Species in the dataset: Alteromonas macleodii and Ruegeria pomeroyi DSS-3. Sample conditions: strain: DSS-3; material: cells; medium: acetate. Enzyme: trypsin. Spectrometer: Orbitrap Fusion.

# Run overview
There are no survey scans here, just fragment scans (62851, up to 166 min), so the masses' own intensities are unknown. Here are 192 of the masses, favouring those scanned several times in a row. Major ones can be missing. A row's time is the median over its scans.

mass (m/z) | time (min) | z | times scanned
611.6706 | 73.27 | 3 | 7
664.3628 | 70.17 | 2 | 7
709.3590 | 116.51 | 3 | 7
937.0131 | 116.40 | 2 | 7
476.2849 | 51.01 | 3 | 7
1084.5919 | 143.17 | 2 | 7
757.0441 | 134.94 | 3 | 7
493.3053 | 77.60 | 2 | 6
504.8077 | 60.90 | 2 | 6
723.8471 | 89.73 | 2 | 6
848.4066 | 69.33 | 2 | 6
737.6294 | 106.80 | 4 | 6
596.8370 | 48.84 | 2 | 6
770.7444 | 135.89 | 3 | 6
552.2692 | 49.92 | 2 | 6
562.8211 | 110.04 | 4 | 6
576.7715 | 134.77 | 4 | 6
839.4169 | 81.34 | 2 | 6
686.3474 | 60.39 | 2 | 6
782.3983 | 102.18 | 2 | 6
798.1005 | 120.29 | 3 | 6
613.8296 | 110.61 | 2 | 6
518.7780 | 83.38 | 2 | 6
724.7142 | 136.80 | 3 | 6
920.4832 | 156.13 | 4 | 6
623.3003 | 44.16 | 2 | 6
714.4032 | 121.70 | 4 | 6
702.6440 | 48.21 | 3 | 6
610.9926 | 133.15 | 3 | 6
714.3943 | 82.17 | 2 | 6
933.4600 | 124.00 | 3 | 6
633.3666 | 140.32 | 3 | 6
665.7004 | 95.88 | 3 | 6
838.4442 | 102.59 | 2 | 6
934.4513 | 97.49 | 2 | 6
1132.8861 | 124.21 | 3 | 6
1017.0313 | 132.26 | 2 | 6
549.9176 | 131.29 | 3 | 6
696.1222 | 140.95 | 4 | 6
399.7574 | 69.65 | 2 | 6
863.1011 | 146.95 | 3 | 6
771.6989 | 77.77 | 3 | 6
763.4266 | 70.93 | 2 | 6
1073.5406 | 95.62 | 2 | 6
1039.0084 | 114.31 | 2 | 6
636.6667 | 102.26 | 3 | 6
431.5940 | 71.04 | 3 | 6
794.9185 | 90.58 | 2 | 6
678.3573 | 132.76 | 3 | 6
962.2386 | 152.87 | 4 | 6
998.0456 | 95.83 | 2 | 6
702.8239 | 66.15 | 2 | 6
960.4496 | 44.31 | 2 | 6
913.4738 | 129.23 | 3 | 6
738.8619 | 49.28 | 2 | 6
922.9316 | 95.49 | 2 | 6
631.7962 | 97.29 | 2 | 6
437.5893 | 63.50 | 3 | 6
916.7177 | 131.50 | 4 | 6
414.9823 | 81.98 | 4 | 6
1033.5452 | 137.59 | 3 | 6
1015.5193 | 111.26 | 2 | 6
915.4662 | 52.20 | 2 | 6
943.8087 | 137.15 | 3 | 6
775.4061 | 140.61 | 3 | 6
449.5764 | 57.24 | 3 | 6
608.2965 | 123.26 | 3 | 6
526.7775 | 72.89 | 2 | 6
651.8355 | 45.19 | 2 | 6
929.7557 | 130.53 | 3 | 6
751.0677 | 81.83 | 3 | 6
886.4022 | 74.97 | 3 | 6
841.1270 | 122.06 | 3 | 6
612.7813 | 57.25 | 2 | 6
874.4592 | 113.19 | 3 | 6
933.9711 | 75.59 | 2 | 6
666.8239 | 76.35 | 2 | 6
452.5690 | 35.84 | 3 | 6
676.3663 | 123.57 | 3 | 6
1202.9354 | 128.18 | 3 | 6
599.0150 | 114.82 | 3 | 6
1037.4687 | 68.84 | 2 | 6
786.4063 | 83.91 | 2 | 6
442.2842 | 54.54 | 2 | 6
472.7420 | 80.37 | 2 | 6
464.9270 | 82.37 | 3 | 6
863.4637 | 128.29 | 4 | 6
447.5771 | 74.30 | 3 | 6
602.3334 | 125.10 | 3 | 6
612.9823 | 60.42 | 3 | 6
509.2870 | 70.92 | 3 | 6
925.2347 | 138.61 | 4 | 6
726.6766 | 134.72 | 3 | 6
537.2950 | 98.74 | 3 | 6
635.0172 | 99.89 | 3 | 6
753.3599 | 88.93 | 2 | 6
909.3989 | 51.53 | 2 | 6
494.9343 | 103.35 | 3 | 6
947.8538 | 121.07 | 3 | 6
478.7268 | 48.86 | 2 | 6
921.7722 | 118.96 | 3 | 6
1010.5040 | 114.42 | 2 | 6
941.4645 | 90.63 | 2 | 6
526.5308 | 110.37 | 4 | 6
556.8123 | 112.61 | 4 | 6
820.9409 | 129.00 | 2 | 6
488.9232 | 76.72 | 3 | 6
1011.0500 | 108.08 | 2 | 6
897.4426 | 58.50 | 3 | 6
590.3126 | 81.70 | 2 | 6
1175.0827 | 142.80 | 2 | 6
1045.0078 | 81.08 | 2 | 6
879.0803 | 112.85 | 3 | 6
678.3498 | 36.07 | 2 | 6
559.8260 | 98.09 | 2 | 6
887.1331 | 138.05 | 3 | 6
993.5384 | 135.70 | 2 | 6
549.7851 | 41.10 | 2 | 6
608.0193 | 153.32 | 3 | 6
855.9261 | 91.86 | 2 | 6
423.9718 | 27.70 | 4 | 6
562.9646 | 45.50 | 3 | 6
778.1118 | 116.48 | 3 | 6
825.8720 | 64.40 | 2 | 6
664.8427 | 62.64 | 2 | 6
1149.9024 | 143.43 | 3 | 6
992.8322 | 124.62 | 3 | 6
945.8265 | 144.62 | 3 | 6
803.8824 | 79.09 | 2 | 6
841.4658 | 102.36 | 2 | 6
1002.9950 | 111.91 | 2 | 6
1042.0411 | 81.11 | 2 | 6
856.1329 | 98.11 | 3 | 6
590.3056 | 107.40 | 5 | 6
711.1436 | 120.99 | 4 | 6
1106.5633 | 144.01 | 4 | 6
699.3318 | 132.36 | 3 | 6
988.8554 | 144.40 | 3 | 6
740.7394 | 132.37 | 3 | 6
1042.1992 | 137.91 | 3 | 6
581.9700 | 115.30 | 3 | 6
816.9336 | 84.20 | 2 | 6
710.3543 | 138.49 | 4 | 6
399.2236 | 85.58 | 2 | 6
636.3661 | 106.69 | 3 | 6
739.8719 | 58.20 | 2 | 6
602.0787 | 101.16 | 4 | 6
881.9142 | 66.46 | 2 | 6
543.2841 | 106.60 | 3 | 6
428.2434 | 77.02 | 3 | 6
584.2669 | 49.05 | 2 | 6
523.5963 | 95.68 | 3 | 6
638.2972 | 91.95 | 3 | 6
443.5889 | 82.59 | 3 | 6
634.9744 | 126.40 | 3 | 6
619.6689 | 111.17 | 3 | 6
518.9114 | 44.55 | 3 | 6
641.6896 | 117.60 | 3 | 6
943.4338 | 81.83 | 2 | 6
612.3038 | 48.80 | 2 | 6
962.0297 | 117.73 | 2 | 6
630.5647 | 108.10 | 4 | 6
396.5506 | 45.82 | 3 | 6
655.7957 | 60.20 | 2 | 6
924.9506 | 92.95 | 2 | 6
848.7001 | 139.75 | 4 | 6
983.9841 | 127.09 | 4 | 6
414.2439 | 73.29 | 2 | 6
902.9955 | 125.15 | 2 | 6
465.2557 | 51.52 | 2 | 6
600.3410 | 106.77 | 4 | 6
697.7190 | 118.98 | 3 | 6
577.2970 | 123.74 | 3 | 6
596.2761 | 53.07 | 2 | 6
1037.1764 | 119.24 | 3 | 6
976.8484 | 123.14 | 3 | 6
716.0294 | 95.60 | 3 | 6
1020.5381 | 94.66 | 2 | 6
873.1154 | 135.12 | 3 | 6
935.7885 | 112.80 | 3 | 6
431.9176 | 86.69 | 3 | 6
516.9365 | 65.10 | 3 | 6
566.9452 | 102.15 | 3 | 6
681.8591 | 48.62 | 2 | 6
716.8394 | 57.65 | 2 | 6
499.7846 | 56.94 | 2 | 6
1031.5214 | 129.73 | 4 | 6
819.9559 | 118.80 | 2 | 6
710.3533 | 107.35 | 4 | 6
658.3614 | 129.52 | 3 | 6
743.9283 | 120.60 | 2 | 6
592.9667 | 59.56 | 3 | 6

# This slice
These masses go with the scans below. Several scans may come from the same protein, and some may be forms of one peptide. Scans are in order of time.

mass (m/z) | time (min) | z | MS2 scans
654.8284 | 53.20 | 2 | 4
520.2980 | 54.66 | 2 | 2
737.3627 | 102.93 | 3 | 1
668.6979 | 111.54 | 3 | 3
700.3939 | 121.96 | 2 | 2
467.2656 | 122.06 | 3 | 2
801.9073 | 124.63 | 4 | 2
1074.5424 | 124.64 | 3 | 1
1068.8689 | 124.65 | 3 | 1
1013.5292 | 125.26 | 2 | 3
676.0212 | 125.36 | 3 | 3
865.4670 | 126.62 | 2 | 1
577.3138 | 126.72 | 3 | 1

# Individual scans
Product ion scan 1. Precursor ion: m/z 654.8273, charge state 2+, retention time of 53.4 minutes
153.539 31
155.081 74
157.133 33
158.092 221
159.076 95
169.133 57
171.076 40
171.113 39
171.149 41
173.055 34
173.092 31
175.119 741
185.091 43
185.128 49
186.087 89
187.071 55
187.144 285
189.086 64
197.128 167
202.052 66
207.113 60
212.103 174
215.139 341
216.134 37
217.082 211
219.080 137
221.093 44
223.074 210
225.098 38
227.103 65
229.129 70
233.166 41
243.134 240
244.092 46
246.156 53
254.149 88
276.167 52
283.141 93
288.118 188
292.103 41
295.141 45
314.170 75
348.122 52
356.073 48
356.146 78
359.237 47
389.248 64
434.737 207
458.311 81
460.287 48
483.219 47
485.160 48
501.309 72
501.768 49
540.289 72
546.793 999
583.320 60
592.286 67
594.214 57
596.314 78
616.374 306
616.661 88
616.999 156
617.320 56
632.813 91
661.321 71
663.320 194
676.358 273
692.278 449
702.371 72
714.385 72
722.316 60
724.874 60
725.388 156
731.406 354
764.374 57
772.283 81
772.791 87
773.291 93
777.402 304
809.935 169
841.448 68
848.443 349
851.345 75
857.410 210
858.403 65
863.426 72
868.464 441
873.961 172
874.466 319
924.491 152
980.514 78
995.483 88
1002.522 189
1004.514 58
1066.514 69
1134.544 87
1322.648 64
Ranking:
1. IEAM[Oxidation]ATSEALTR	99%
Annotated peaks:
175.119	y1
276.167	y2
389.248	y3
460.287	y4
676.358	y6
777.402	y7
848.443	y8
995.483	y9
1066.514	y10
243.134	b2
314.170	b3
1134.544	b11
158.092	y1-NH3
1002.522	y10-CH4SO
215.139	a2
348.122	internal-EAM[Oxidation]
Likely interfering peptide: TDAYRDEVLAR [z=2] - b2 217.082, y2 246.156, b3 288.118, y3 359.237, y6 702.371, b7 851.345

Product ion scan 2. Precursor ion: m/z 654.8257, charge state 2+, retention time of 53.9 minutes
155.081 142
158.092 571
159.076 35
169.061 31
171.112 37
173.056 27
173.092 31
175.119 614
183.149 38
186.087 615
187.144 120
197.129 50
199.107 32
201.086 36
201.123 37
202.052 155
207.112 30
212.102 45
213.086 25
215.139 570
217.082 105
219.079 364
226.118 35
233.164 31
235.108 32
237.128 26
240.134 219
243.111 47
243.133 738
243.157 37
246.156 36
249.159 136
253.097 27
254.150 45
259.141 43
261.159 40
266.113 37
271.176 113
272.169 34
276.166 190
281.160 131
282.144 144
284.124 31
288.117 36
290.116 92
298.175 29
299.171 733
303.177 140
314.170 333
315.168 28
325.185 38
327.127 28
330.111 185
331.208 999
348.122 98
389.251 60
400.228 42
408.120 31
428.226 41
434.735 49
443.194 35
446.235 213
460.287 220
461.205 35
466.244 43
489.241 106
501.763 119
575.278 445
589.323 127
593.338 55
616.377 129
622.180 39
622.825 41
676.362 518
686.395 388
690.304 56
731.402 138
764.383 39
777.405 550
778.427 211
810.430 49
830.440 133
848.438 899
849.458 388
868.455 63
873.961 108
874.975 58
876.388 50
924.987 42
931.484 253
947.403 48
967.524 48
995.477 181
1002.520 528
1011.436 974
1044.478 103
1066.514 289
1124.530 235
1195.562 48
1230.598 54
Same precursor as scan 1 and at about the same time. Recurring here: scan 1's y2, y3, y4, y6, y7, y8, y9 and y10.
Ranking:
1. IEAM[Oxidation]ATSEALTR	99%
Annotated peaks:
175.119	y1
276.166	y2
389.251	y3
460.287	y4
589.323	y5
676.362	y6
777.405	y7
848.438	y8
995.477	y9
1066.514	y10
1195.562	y11
243.133	b2
314.170	b3
461.205	b4
158.092	y1-NH3
259.141	y2-NH3
830.440	y8-H2O
931.484	y9-CH4SO
489.241	y9-H2O++
1002.520	y10-CH4SO
443.194	b4-H2O
215.139	a2
622.825	prec-CH4SO++
288.117	internal-SEA
290.116	internal-AM[Oxidation]A
330.111	internal-EAM[Oxidation]-H2O
348.122	internal-EAM[Oxidation]

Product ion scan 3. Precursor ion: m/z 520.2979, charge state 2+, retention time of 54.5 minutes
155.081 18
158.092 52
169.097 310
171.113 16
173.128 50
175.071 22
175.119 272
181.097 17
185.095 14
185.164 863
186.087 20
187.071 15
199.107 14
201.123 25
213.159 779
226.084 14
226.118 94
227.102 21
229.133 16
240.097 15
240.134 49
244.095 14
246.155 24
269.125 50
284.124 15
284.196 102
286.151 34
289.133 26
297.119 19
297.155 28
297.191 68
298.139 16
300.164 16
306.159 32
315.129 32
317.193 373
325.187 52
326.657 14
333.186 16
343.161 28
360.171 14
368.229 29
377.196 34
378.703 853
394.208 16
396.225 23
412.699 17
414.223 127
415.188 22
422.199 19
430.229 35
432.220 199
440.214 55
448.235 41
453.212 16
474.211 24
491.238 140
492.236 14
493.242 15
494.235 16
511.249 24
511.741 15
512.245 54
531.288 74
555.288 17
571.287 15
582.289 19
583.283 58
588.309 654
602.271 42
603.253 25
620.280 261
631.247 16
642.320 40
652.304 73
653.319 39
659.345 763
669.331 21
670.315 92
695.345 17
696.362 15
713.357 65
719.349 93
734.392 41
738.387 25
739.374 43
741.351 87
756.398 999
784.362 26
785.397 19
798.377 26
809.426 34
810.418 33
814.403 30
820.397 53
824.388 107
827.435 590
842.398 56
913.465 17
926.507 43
Ranking:
1. LVAPAGVDAAR	99%
Annotated peaks:
175.119	y1
246.155	y2
317.193	y3
432.220	y4
531.288	y5
588.309	y6
659.345	y7
756.398	y8
378.703	y8++
827.435	y9
414.223	y9++
926.507	y10
213.159	b2
284.196	b3
158.092	y1-NH3
300.164	y3-NH3
571.287	y6-NH3
642.320	y7-NH3
738.387	y8-H2O
739.374	y8-NH3
809.426	y9-H2O
185.164	a2
169.097	internal-AP
171.113	internal-VA
187.071	internal-DA
226.118	internal-PAG
240.134	internal-APA
297.155	internal-APAG
325.187	internal-PAGV
343.161	internal-AGVD
440.214	internal-PAGVD
511.249	internal-PAGVDA
Likely interfering peptide: ERPEASATVENAMR [z=3] - b2 286.151, y2 306.159, y3 377.196, y4 491.238, b4 512.245, b5 583.283, y5 620.280, b6 670.315, y6 719.349, b7 741.351, y7 820.397, b8 842.398

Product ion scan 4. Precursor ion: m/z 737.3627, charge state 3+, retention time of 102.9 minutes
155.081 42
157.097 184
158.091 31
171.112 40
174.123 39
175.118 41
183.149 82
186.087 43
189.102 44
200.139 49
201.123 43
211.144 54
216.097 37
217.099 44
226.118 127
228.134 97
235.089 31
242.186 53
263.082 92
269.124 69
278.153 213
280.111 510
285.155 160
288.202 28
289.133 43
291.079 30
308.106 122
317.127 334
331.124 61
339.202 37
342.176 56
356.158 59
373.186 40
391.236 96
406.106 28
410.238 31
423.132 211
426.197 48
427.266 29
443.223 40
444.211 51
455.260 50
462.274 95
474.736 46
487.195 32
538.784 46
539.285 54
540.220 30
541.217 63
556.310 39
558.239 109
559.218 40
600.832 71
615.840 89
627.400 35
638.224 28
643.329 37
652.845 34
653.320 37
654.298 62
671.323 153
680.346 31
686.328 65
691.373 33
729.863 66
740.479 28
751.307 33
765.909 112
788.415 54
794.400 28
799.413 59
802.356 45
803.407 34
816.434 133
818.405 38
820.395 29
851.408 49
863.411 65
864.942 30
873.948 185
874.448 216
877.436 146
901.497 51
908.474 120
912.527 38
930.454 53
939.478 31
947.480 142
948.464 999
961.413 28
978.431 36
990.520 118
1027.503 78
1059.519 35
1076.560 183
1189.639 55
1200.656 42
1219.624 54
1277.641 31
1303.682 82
Ranking:
1. GVC[Carbamidomethyl]FDTGGLNLKPGNSMALMK	99%
Annotated peaks:
278.153	y2
391.236	y3
462.274	y4
680.346	y6
851.408	y8
948.464	y9
474.736	y9++
1076.560	y10
538.784	y10++
1189.639	y11
1303.682	y12
765.909	y15++
816.434	y16++
873.948	y17++
947.480	y18++
1027.503	y19++
157.097	b2
317.127	b3
930.454	y9-H2O
864.942	y17-H2O++
289.133	a3
155.081	internal-PG
171.112	internal-GL
200.139	internal-LN-CO
216.097	internal-TGG
228.134	internal-LN
242.186	internal-LK
269.124	internal-PGN
280.111	internal-C[Carbamidomethyl]F-CO
285.155	internal-GLN
308.106	internal-C[Carbamidomethyl]F
331.124	internal-DTGG
342.176	internal-GGLN
356.158	internal-PGNS
423.132	internal-C[Carbamidomethyl]FD
487.195	internal-PGNSM
539.285	y10++ isotope
874.448	y17++ isotope

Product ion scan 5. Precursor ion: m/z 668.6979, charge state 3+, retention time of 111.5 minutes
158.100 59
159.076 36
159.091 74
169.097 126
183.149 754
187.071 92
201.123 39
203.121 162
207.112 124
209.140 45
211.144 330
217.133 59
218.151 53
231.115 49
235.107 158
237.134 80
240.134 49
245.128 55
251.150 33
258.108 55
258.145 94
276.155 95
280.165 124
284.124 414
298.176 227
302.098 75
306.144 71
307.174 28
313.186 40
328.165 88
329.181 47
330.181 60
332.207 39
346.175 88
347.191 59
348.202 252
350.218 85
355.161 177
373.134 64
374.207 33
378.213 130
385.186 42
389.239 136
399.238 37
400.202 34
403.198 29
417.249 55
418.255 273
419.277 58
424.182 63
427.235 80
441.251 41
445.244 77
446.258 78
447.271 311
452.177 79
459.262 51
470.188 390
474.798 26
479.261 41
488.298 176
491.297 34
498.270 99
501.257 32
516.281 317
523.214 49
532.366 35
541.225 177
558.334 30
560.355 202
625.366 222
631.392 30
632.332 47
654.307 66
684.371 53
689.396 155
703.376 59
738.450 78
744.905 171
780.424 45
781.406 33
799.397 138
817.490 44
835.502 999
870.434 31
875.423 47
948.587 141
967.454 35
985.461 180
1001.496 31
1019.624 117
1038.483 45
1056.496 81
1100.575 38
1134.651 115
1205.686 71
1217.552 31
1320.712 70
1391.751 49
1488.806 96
Ranking:
1. PLSFAPADADALPLHVIEK	99%
Annotated peaks:
276.155	y2
389.239	y3
625.366	y5
313.186	y5++
738.450	y6
835.502	y7
418.255	y7++
948.587	y8
474.798	y8++
1019.624	y9
1134.651	y10
1205.686	y11
1320.712	y12
1391.751	y13
1488.806	y14
744.905	y14++
780.424	y15++
211.144	b2
298.176	b3
445.244	b4
516.281	b5
684.371	b7
799.397	b8
870.434	b9
985.461	b10
1056.496	b11
258.145	y2-H2O
817.490	y7-H2O
280.165	b3-H2O
427.235	b4-H2O
498.270	b5-H2O
967.454	b10-H2O
1038.483	b11-H2O
183.149	a2
417.249	a4
159.076	internal-AD-CO
169.097	internal-AP
187.071	internal-AD
201.123	internal-LS
207.112	internal-SF-CO
209.140	internal-HV-CO
235.107	internal-SF
237.134	internal-HV
240.134	internal-APA
251.150	internal-LH
258.108	internal-ADA
284.124	internal-PAD
302.098	internal-DAD
306.144	internal-SFA
348.202	internal-PLH
350.218	internal-LHV
355.161	internal-APAD
373.134	internal-ADAD
403.198	internal-SFAP
447.271	internal-PLHV
470.188	internal-PADAD
479.261	internal-HVIE
541.225	internal-PADADA
560.355	internal-PLHVI
689.396	internal-PLHVIE
Likely interfering peptide: MVPFTIVNGGNGDAWVEAK [z=3] - y2 218.151, b2 231.115, y3 347.191, y4 446.258, y6 703.376, y8 875.423, y12 1217.552

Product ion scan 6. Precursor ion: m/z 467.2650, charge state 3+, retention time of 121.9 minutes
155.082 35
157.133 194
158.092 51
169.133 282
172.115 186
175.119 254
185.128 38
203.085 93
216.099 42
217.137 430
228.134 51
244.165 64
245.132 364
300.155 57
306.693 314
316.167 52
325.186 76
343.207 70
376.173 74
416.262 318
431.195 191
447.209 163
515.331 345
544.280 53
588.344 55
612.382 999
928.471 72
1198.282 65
Ranking:
1. MIMALDLPVQLR	99%
Annotated peaks:
175.119	y1
416.262	y3
515.331	y4
612.382	y5
306.693	y5++
245.132	b2
376.173	b3
447.209	b4
158.092	y1-NH3
217.137	a2
157.133	internal-AL-CO
185.128	internal-AL
203.085	internal-MA
228.134	internal-VQ
300.155	internal-ALD
316.167	internal-IMA
325.186	internal-PVQ
431.195	internal-MALD

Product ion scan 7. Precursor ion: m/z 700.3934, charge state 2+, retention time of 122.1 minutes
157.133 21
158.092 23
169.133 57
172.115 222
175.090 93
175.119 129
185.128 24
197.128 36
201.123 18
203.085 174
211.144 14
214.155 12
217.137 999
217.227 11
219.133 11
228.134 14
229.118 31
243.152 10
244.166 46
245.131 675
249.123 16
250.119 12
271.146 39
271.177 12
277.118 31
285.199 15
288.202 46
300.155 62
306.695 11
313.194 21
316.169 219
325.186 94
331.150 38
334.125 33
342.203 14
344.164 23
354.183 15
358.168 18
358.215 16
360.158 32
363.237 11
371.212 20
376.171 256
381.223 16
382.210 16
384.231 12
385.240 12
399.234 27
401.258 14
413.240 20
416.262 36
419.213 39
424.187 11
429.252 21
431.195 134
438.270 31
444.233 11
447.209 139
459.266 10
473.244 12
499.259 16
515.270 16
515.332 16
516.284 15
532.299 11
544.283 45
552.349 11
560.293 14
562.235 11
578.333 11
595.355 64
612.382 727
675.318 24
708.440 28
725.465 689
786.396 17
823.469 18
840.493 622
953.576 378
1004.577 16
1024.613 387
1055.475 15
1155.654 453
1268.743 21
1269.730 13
Same neutral mass as scan 6, at another charge and at about the same time. The peaks in common include that scan's b2, b3, b4, y1, y3, y4 and y5.
Ranking:
1. MIMALDLPVQLR	99%
Annotated peaks:
175.119	y1
288.202	y2
416.262	y3
515.332	y4
612.382	y5
725.465	y6
363.237	y6++
840.493	y7
953.576	y8
1024.613	y9
1155.654	y10
578.333	y10++
1268.743	y11
245.131	b2
376.171	b3
447.209	b4
560.293	b5
675.318	b6
158.092	y1-NH3
271.177	y2-NH3
399.234	y3-NH3
595.355	y5-NH3
708.440	y6-NH3
823.469	y7-NH3
217.137	a2
419.213	a4
532.299	a5
157.133	internal-AL-CO
169.133	internal-PV-CO
175.090	internal-MA-CO
185.128	internal-AL
197.128	internal-PV
201.123	internal-LD-CO
203.085	internal-MA
211.144	internal-LP
228.134	internal-VQ
229.118	internal-LD
300.155	internal-ALD
316.169	internal-IMA
325.186	internal-PVQ
342.203	internal-LDL
413.240	internal-ALDL
429.252	internal-IMAL
431.195	internal-MALD
438.270	internal-LPVQ

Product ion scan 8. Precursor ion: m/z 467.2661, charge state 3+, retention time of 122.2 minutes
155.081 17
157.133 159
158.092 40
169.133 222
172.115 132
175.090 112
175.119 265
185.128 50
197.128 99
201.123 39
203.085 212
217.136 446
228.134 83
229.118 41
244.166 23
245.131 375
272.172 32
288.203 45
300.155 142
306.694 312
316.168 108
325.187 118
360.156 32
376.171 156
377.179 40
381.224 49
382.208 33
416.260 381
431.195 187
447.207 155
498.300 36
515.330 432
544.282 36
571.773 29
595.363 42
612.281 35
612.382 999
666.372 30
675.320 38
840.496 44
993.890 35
The same precursor as scan 6 and at about the same time. The peaks in common include that scan's b2, b3, b4, y1, y3, y4, y5 and y5++.
Ranking:
1. MIMALDLPVQLR	99%
Annotated peaks:
175.119	y1
288.203	y2
416.260	y3
515.330	y4
612.382	y5
306.694	y5++
840.496	y7
245.131	b2
376.171	b3
447.207	b4
675.320	b6
158.092	y1-NH3
498.300	y4-NH3
217.136	a2
157.133	internal-AL-CO
169.133	internal-PV-CO
175.090	internal-MA-CO
185.128	internal-AL
197.128	internal-PV
201.123	internal-LD-CO
203.085	internal-MA
228.134	internal-VQ
229.118	internal-LD
300.155	internal-ALD
316.168	internal-IMA
325.187	internal-PVQ
431.195	internal-MALD

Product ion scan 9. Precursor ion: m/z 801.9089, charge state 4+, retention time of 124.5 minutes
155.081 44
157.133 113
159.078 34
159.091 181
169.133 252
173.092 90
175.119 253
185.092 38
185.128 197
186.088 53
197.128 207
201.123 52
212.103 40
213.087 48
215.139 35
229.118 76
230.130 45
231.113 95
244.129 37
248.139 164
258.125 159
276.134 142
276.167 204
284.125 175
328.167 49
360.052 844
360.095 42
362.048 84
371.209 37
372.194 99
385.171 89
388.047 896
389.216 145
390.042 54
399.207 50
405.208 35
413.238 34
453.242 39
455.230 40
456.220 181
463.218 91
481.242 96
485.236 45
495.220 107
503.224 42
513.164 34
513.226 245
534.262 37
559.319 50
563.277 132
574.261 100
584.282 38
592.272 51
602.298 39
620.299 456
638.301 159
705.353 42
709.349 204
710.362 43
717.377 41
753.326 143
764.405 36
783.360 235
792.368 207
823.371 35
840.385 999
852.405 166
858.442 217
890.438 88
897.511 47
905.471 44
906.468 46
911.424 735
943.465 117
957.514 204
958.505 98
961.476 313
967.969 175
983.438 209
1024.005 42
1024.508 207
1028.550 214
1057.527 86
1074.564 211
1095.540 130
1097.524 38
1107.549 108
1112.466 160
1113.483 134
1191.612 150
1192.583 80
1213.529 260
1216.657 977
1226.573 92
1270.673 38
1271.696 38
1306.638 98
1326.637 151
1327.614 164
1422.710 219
Ranking:
1. ASGFTGAIGQALPVPGETGAPVMALAGYGSAETR	90%
Annotated peaks:
175.119	y1
276.167	y2
405.208	y3
563.277	y5
620.299	y6
783.360	y7
840.385	y8
911.424	y9
456.220	y9++
1024.508	y10
1095.540	y11
1226.573	y12
1422.710	y14
967.969	y20++
159.078	b2
592.272	b7
705.353	b8
890.438	b10
961.476	b11
1074.564	b12
1270.673	b14
602.298	y6-H2O
823.371	y8-NH3
503.224	b6-H2O
574.261	b7-H2O
943.465	b11-H2O
1057.527	b12-NH3
284.125	internal-PGE
328.167	internal-PVM
385.171	internal-PGET
399.207	internal-APVM

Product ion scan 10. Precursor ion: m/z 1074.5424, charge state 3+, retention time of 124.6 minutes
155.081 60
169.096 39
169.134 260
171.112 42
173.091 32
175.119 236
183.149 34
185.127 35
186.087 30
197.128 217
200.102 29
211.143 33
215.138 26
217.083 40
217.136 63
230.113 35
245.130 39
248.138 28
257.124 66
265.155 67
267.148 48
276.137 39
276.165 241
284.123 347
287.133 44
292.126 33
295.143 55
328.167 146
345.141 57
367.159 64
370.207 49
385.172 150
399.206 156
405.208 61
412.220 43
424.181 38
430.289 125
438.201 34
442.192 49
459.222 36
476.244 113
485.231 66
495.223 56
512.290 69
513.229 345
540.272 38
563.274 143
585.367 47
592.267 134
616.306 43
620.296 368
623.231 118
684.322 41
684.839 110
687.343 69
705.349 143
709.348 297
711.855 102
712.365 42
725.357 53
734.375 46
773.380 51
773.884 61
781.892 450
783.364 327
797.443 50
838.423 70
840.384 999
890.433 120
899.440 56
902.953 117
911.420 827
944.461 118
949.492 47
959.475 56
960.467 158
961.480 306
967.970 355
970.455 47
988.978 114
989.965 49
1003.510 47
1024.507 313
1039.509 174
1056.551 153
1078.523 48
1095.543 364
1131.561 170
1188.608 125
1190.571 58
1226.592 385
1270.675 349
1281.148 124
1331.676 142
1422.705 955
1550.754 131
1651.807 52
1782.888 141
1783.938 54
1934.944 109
Ranking:
1. ASGFTGAIGQALPVP[Oxidation]GETGAPVMALAGYGSAETR via the M+1 peak	55%
2. ASGFTGAIGQALP[Oxidation]VPGETGAPVMALAGYGSAETR via the M+1 peak	40%
Annotated peaks (first sequence):
175.119	y1
276.165	y2
405.208	y3
476.244	y4
563.274	y5
620.296	y6
783.364	y7
840.384	y8
911.420	y9
1024.507	y10
1095.543	y11
1226.592	y12
1422.705	y14
711.855	y14++
1550.754	y16
1651.807	y17
592.267	b7
705.349	b8
890.433	b10
961.480	b11
1270.675	b14
459.222	y4-NH3
230.113	y4-NH3++
1078.523	y11-NH3
687.343	b8-H2O
944.461	b11-NH3
1056.551	b12-H2O
169.096	internal-AP
169.134	internal-PV-CO
171.112	internal-IG
183.149	internal-LP-CO
185.127	internal-AI
186.087	internal-GQ
197.128	internal-PV
200.102	internal-QA
211.143	internal-LP
257.124	internal-GQA
292.126	internal-SGF
328.167	internal-PVM
345.141	internal-GETG
370.207	internal-AIGQ
399.206	internal-APVM
512.290	internal-PVMAL

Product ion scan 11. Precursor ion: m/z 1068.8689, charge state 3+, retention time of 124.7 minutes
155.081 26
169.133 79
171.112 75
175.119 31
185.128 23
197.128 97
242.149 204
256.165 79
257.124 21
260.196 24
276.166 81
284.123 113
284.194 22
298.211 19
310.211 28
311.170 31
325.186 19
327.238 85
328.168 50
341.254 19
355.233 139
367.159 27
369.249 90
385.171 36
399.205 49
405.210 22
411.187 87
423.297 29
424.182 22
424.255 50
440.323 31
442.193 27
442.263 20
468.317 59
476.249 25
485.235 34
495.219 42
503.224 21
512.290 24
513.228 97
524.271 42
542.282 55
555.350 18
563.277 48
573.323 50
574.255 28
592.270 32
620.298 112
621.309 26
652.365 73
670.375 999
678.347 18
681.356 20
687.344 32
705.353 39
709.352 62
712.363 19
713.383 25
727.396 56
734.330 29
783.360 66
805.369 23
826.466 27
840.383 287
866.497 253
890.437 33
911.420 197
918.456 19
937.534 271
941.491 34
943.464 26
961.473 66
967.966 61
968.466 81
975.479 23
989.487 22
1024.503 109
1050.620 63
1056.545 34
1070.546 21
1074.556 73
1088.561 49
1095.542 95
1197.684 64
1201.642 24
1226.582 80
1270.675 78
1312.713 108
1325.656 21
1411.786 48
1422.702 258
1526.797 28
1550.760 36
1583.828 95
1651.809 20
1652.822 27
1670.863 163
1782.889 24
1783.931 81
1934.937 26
The same neutral mass as scan 9, in a different charge state and at about the same time. The peaks in common include scan 9's y7, y8, y9, y10, y11, y12, y14 and y20++.
Ranking:
1. ASGFTGAIGQALPVPGETGAPVMALAGYGSAETR	99%
Annotated peaks:
175.119	y1
276.166	y2
405.210	y3
476.249	y4
563.277	y5
620.298	y6
783.360	y7
840.383	y8
911.420	y9
1024.503	y10
1095.542	y11
1226.582	y12
1325.656	y13
1422.702	y14
1550.760	y16
1651.809	y17
1934.937	y20
967.966	y20++
592.270	b7
705.353	b8
890.437	b10
961.473	b11
1074.556	b12
1270.675	b14
1782.889	b20
503.224	b6-H2O
687.344	b8-H2O
943.464	b11-H2O
1056.545	b12-H2O
256.165	internal-ALA
257.124	internal-GQA
284.123	internal-PGE
310.211	internal-LPV
325.186	internal-GAPV
328.168	internal-PVM
385.171	internal-PGET
399.205	internal-APVM
442.193	internal-PGETG
512.290	internal-PVMAL
513.228	internal-PGETGA
968.466	y20++ isotope
1652.822	y17 isotope
Likely interfering peptide: VAALLSGDVDFIAPVPPTDLK [z=2] - b2 171.112, b3 242.149, y2 260.196, b4 355.233, b5 468.317, b6 555.350, y5 573.323, y6 670.375, b8 727.396, b9 826.466, y8 866.497, y9 937.534, b10 941.491, y10 1050.620, b11 1088.561, y11 1197.684, b12 1201.642, y12 1312.713, y13 1411.786, y14 1526.797, y15 1583.828, y16 1670.863

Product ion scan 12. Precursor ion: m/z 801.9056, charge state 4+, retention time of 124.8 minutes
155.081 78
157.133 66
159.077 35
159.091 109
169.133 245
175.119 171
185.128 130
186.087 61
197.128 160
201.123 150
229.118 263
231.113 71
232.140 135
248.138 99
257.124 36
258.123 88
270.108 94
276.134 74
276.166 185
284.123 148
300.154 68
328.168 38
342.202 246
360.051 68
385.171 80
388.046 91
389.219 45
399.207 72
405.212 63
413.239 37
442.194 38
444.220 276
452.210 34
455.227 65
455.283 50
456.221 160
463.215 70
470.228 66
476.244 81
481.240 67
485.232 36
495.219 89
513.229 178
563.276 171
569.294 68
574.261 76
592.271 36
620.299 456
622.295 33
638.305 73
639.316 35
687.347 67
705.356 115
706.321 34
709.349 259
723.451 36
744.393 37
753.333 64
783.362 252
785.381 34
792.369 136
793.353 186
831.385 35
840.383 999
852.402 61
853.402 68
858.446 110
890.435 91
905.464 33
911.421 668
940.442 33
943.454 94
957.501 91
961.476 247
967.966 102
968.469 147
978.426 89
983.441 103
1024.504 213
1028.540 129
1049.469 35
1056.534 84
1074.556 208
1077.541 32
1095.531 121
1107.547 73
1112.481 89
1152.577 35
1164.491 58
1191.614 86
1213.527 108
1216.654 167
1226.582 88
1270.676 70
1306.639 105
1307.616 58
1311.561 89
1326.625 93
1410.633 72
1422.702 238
Same neutral mass as scan 11, in a different charge state and at about the same time. The peaks in common include scan 11's y7, y8, y9, y10, y11, y12, y14 and y20++.
Ranking:
1. ASGFTGAIGQALPVPGETGAPVMALAGYGSAETR	99%
Annotated peaks:
175.119	y1
276.166	y2
405.212	y3
476.244	y4
563.276	y5
620.299	y6
783.362	y7
840.383	y8
911.421	y9
1024.504	y10
1095.531	y11
1226.582	y12
1422.702	y14
967.966	y20++
159.077	b2
592.271	b7
705.356	b8
890.435	b10
961.476	b11
1074.556	b12
1270.676	b14
574.261	b7-H2O
687.347	b8-H2O
943.454	b11-H2O
155.081	internal-PG
157.133	internal-AI-CO
169.133	internal-PV-CO
185.128	internal-AI
186.087	internal-GQ
197.128	internal-PV
257.124	internal-GQA
284.123	internal-PGE
328.168	internal-PVM
385.171	internal-PGET
399.207	internal-APVM
442.194	internal-PGETG
513.229	internal-PGETGA
968.469	y20++ isotope

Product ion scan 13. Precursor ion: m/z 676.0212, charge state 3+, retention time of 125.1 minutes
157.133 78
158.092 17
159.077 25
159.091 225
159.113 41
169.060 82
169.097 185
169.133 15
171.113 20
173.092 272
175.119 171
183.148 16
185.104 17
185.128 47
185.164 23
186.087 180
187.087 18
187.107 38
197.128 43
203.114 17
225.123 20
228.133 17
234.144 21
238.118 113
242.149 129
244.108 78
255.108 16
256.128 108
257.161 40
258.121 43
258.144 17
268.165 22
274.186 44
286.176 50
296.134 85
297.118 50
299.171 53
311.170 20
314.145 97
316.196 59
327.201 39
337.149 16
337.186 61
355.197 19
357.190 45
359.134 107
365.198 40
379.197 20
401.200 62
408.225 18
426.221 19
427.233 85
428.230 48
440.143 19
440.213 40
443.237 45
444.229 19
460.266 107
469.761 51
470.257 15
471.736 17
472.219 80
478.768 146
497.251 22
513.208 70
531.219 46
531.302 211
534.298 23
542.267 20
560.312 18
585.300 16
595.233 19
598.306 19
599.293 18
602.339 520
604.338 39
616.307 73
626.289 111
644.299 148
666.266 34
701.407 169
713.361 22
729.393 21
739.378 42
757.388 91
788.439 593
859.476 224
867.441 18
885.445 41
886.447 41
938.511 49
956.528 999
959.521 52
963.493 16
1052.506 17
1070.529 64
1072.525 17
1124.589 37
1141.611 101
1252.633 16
Ranking:
1. TALDGWLQGQPASVAAWVR	99%
Annotated peaks:
175.119	y1
274.186	y2
460.266	y3
531.302	y4
602.339	y5
701.407	y6
788.439	y7
859.476	y8
956.528	y9
478.768	y9++
1141.611	y11
173.092	b2
286.176	b3
401.200	b4
644.299	b6
757.388	b7
885.445	b8
1070.529	b10
158.092	y1-NH3
257.161	y2-NH3
443.237	y3-NH3
938.511	y9-H2O
469.761	y9-H2O++
470.257	y9-NH3++
1124.589	y11-NH3
1252.633	y12-NH3
268.165	b3-H2O
440.213	b5-H2O
626.289	b6-H2O
739.378	b7-H2O
867.441	b8-H2O
1052.506	b10-H2O
616.307	a6
729.393	a7
157.133	internal-AL-CO
159.077	internal-AS
159.113	internal-SV-CO
169.097	internal-PA
171.113	internal-VA
185.128	internal-AL
186.087	internal-QG
187.107	internal-SV
238.118	internal-PAS-H2O
242.149	internal-LQ
244.108	internal-GW
256.128	internal-PAS
258.121	internal-AW
258.144	internal-ASV
299.171	internal-LQG
314.145	internal-QGQ
355.197	internal-PASV
357.190	internal-GWL
359.134	internal-DGW
428.230	internal-WLQ
472.219	internal-LDGW
159.091	imm(W)
886.447	b8 isotope

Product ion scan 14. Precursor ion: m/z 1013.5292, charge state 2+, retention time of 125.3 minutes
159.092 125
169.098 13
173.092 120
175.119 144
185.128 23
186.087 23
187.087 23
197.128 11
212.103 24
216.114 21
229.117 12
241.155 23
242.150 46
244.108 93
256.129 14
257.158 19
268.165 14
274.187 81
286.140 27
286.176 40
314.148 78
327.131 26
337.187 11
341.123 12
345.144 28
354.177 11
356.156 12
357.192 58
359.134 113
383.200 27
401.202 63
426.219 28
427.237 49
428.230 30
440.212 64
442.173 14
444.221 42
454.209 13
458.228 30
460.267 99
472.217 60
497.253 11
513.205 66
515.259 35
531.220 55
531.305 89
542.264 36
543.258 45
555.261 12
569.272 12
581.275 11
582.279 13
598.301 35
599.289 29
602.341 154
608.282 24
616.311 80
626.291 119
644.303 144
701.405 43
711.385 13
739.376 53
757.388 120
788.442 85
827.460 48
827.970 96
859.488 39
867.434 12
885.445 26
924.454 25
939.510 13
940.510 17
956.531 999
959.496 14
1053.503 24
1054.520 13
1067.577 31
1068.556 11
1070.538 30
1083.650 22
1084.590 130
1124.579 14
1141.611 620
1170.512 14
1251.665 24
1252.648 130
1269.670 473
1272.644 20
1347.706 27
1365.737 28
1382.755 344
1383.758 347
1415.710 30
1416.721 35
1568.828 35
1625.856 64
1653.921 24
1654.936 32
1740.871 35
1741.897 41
Same neutral mass as scan 13, in a different charge state and at about the same time. Shared peaks include that scan's y2, y3, y4, y5, y6, y7, y9 and y11.
Ranking:
1. TALDGWLQGQPASVAAWVR	99%
Annotated peaks:
175.119	y1
274.187	y2
460.267	y3
531.305	y4
602.341	y5
701.405	y6
788.442	y7
956.531	y9
1084.590	y10
1141.611	y11
1269.670	y12
1382.755	y13
1568.828	y14
1625.856	y15
1740.871	y16
173.092	b2
286.176	b3
401.202	b4
458.228	b5
644.303	b6
757.388	b7
885.445	b8
257.158	y2-NH3
939.510	y9-NH3
1124.579	y11-NH3
1251.665	y12-H2O
1252.648	y12-NH3
1365.737	y13-NH3
268.165	b3-H2O
440.212	b5-H2O
626.291	b6-H2O
739.376	b7-H2O
867.434	b8-H2O
924.454	b9-H2O
1053.503	b10-NH3
616.311	a6
169.098	internal-PA
185.128	internal-AL
186.087	internal-QG
216.114	internal-GW-CO
229.117	internal-LD
242.150	internal-LQ
244.108	internal-GW
256.129	internal-PAS
286.140	internal-LDG
314.148	internal-QGQ
354.177	internal-GQPA
357.192	internal-GWL
359.134	internal-DGW
428.230	internal-WLQ
472.217	internal-LDGW
159.092	imm(W)
1383.758	y13 isotope

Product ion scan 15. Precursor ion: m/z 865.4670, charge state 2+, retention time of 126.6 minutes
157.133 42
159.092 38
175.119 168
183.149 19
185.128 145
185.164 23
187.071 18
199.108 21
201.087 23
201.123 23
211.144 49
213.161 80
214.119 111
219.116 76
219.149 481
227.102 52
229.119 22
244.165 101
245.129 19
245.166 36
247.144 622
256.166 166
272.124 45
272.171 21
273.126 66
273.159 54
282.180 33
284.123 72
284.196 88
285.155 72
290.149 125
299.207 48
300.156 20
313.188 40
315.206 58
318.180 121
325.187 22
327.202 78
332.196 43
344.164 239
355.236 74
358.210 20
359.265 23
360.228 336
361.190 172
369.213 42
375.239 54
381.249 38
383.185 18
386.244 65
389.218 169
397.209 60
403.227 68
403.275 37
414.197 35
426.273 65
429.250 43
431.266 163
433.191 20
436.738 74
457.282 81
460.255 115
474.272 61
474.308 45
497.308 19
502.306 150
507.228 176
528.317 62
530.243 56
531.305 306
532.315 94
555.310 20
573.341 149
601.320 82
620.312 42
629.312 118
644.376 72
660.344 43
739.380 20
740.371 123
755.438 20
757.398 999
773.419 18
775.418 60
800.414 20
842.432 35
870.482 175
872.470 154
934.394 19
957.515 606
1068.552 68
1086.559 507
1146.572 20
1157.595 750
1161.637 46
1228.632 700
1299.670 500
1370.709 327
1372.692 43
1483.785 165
Ranking:
1. FVLAAAAESLPEGIWR	99%
Annotated peaks:
175.119	y1
531.305	y4
660.344	y5
757.398	y6
870.482	y7
957.515	y8
1086.559	y9
1157.595	y10
1228.632	y11
1299.670	y12
1370.709	y13
1483.785	y14
247.144	b2
360.228	b3
431.266	b4
502.306	b5
573.341	b6
644.376	b7
773.419	b8
740.371	y6-NH3
1068.552	y9-H2O
219.149	a2
474.308	a5
157.133	internal-LA-CO
183.149	internal-LP-CO
185.128	internal-LA
185.164	internal-VL-CO
187.071	internal-EG
199.108	internal-PE-CO
201.087	internal-AE
201.123	internal-SL
211.144	internal-LP
213.161	internal-VL
214.119	internal-AAA
227.102	internal-PE
256.166	internal-LAA
272.124	internal-AAE
284.123	internal-PEG
284.196	internal-VLA
285.155	internal-AAAA
300.156	internal-EGI
327.202	internal-LAAA
355.236	internal-VLAA
397.209	internal-LPEG
159.092	imm(W)

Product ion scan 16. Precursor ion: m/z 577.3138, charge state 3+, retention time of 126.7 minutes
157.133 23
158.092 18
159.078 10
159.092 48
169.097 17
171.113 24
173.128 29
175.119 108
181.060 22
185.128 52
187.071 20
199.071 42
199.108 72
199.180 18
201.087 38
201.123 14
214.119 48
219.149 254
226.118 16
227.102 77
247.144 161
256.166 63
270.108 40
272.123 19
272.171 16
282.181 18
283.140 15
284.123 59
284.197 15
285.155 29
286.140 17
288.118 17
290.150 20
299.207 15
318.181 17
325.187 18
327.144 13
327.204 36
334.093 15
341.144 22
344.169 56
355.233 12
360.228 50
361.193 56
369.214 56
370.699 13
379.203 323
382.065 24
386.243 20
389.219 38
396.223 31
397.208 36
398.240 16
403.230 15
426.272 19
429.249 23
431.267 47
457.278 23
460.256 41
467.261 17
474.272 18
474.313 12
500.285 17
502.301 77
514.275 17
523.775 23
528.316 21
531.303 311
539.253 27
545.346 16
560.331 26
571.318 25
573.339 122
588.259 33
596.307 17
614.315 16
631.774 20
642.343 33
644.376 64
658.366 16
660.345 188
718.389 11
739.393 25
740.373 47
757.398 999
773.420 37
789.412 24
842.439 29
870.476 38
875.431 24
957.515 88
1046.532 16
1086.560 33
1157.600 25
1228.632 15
The same neutral mass as scan 15, in a different charge state and at about the same time. Recurring here: scan 15's y4, y5, y6, y7, y8, y9, y10 and y11.
Ranking:
1. FVLAAAAESLPEGIWR	99%
Annotated peaks:
175.119	y1
531.303	y4
660.345	y5
757.398	y6
379.203	y6++
870.476	y7
957.515	y8
1086.560	y9
1157.600	y10
1228.632	y11
247.144	b2
360.228	b3
431.267	b4
502.301	b5
573.339	b6
644.376	b7
773.420	b8
158.092	y1-NH3
344.169	y2-NH3
514.275	y4-NH3
739.393	y6-H2O
740.373	y6-NH3
842.439	b9-H2O
219.149	a2
545.346	a6
157.133	internal-LA-CO
159.078	internal-EG-CO
171.113	internal-GI
173.128	internal-SL-CO
185.128	internal-LA
187.071	internal-EG
199.108	internal-PE-CO
201.087	internal-AE
201.123	internal-SL
214.119	internal-AAA
227.102	internal-PE
256.166	internal-LAA
270.108	internal-AES-H2O
272.123	internal-AAE
284.123	internal-PEG
284.197	internal-VLA
285.155	internal-AAAA
288.118	internal-AES
327.204	internal-LAAA
355.233	internal-VLAA
397.208	internal-LPEG
159.092	imm(W)

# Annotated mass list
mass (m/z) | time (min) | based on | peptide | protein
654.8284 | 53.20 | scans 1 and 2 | IEAM[Oxidation]ATSEALTR | Cytosol aminopeptidase family protein (Q5LM47)
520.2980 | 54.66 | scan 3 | LVAPAGVDAAR | Cytosol aminopeptidase family protein (Q5LM47)
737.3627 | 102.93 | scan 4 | GVC[Carbamidomethyl]FDTGGLNLKPGNSMALMK | Cytosol aminopeptidase family protein (Q5LM47)
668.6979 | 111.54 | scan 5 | PLSFAPADADALPLHVIEK | Cytosol aminopeptidase family protein (Q5LM47)
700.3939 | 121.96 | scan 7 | MIMALDLPVQLR | Cytosol aminopeptidase family protein (Q5LM47)
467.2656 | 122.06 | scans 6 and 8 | MIMALDLPVQLR | Cytosol aminopeptidase family protein (Q5LM47)
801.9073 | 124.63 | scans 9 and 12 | ASGFTGAIGQALPVPGETGAPVMALAGYGSAETR | Cytosol aminopeptidase family protein (Q5LM47)
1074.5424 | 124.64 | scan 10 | ASGFTGAIGQALPVP[Oxidation]GETGAPVMALAGYGSAETR via the M+1 peak (site uncertain) | Cytosol aminopeptidase family protein (Q5LM47)
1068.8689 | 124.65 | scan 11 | ASGFTGAIGQALPVPGETGAPVMALAGYGSAETR | Cytosol aminopeptidase family protein (Q5LM47)
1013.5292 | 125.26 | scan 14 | TALDGWLQGQPASVAAWVR | Cytosol aminopeptidase family protein (Q5LM47)
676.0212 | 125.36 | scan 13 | TALDGWLQGQPASVAAWVR | Cytosol aminopeptidase family protein (Q5LM47)
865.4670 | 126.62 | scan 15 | FVLAAAAESLPEGIWR | Cytosol aminopeptidase family protein (Q5LM47)
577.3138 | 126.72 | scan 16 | FVLAAAAESLPEGIWR | Cytosol aminopeptidase family protein (Q5LM47)

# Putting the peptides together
- Scans 1, 2, 3, 4, 5, 6, 7, 8, 9, 10, 11, 12, 13, 14, 15 and 16: 8 peptides of Cytosol aminopeptidase family protein (SPO3717, Q5LM47). These scans cover residues 2-73, 78-93, 130-152, 229-249 and 264-275 of its 459 residues.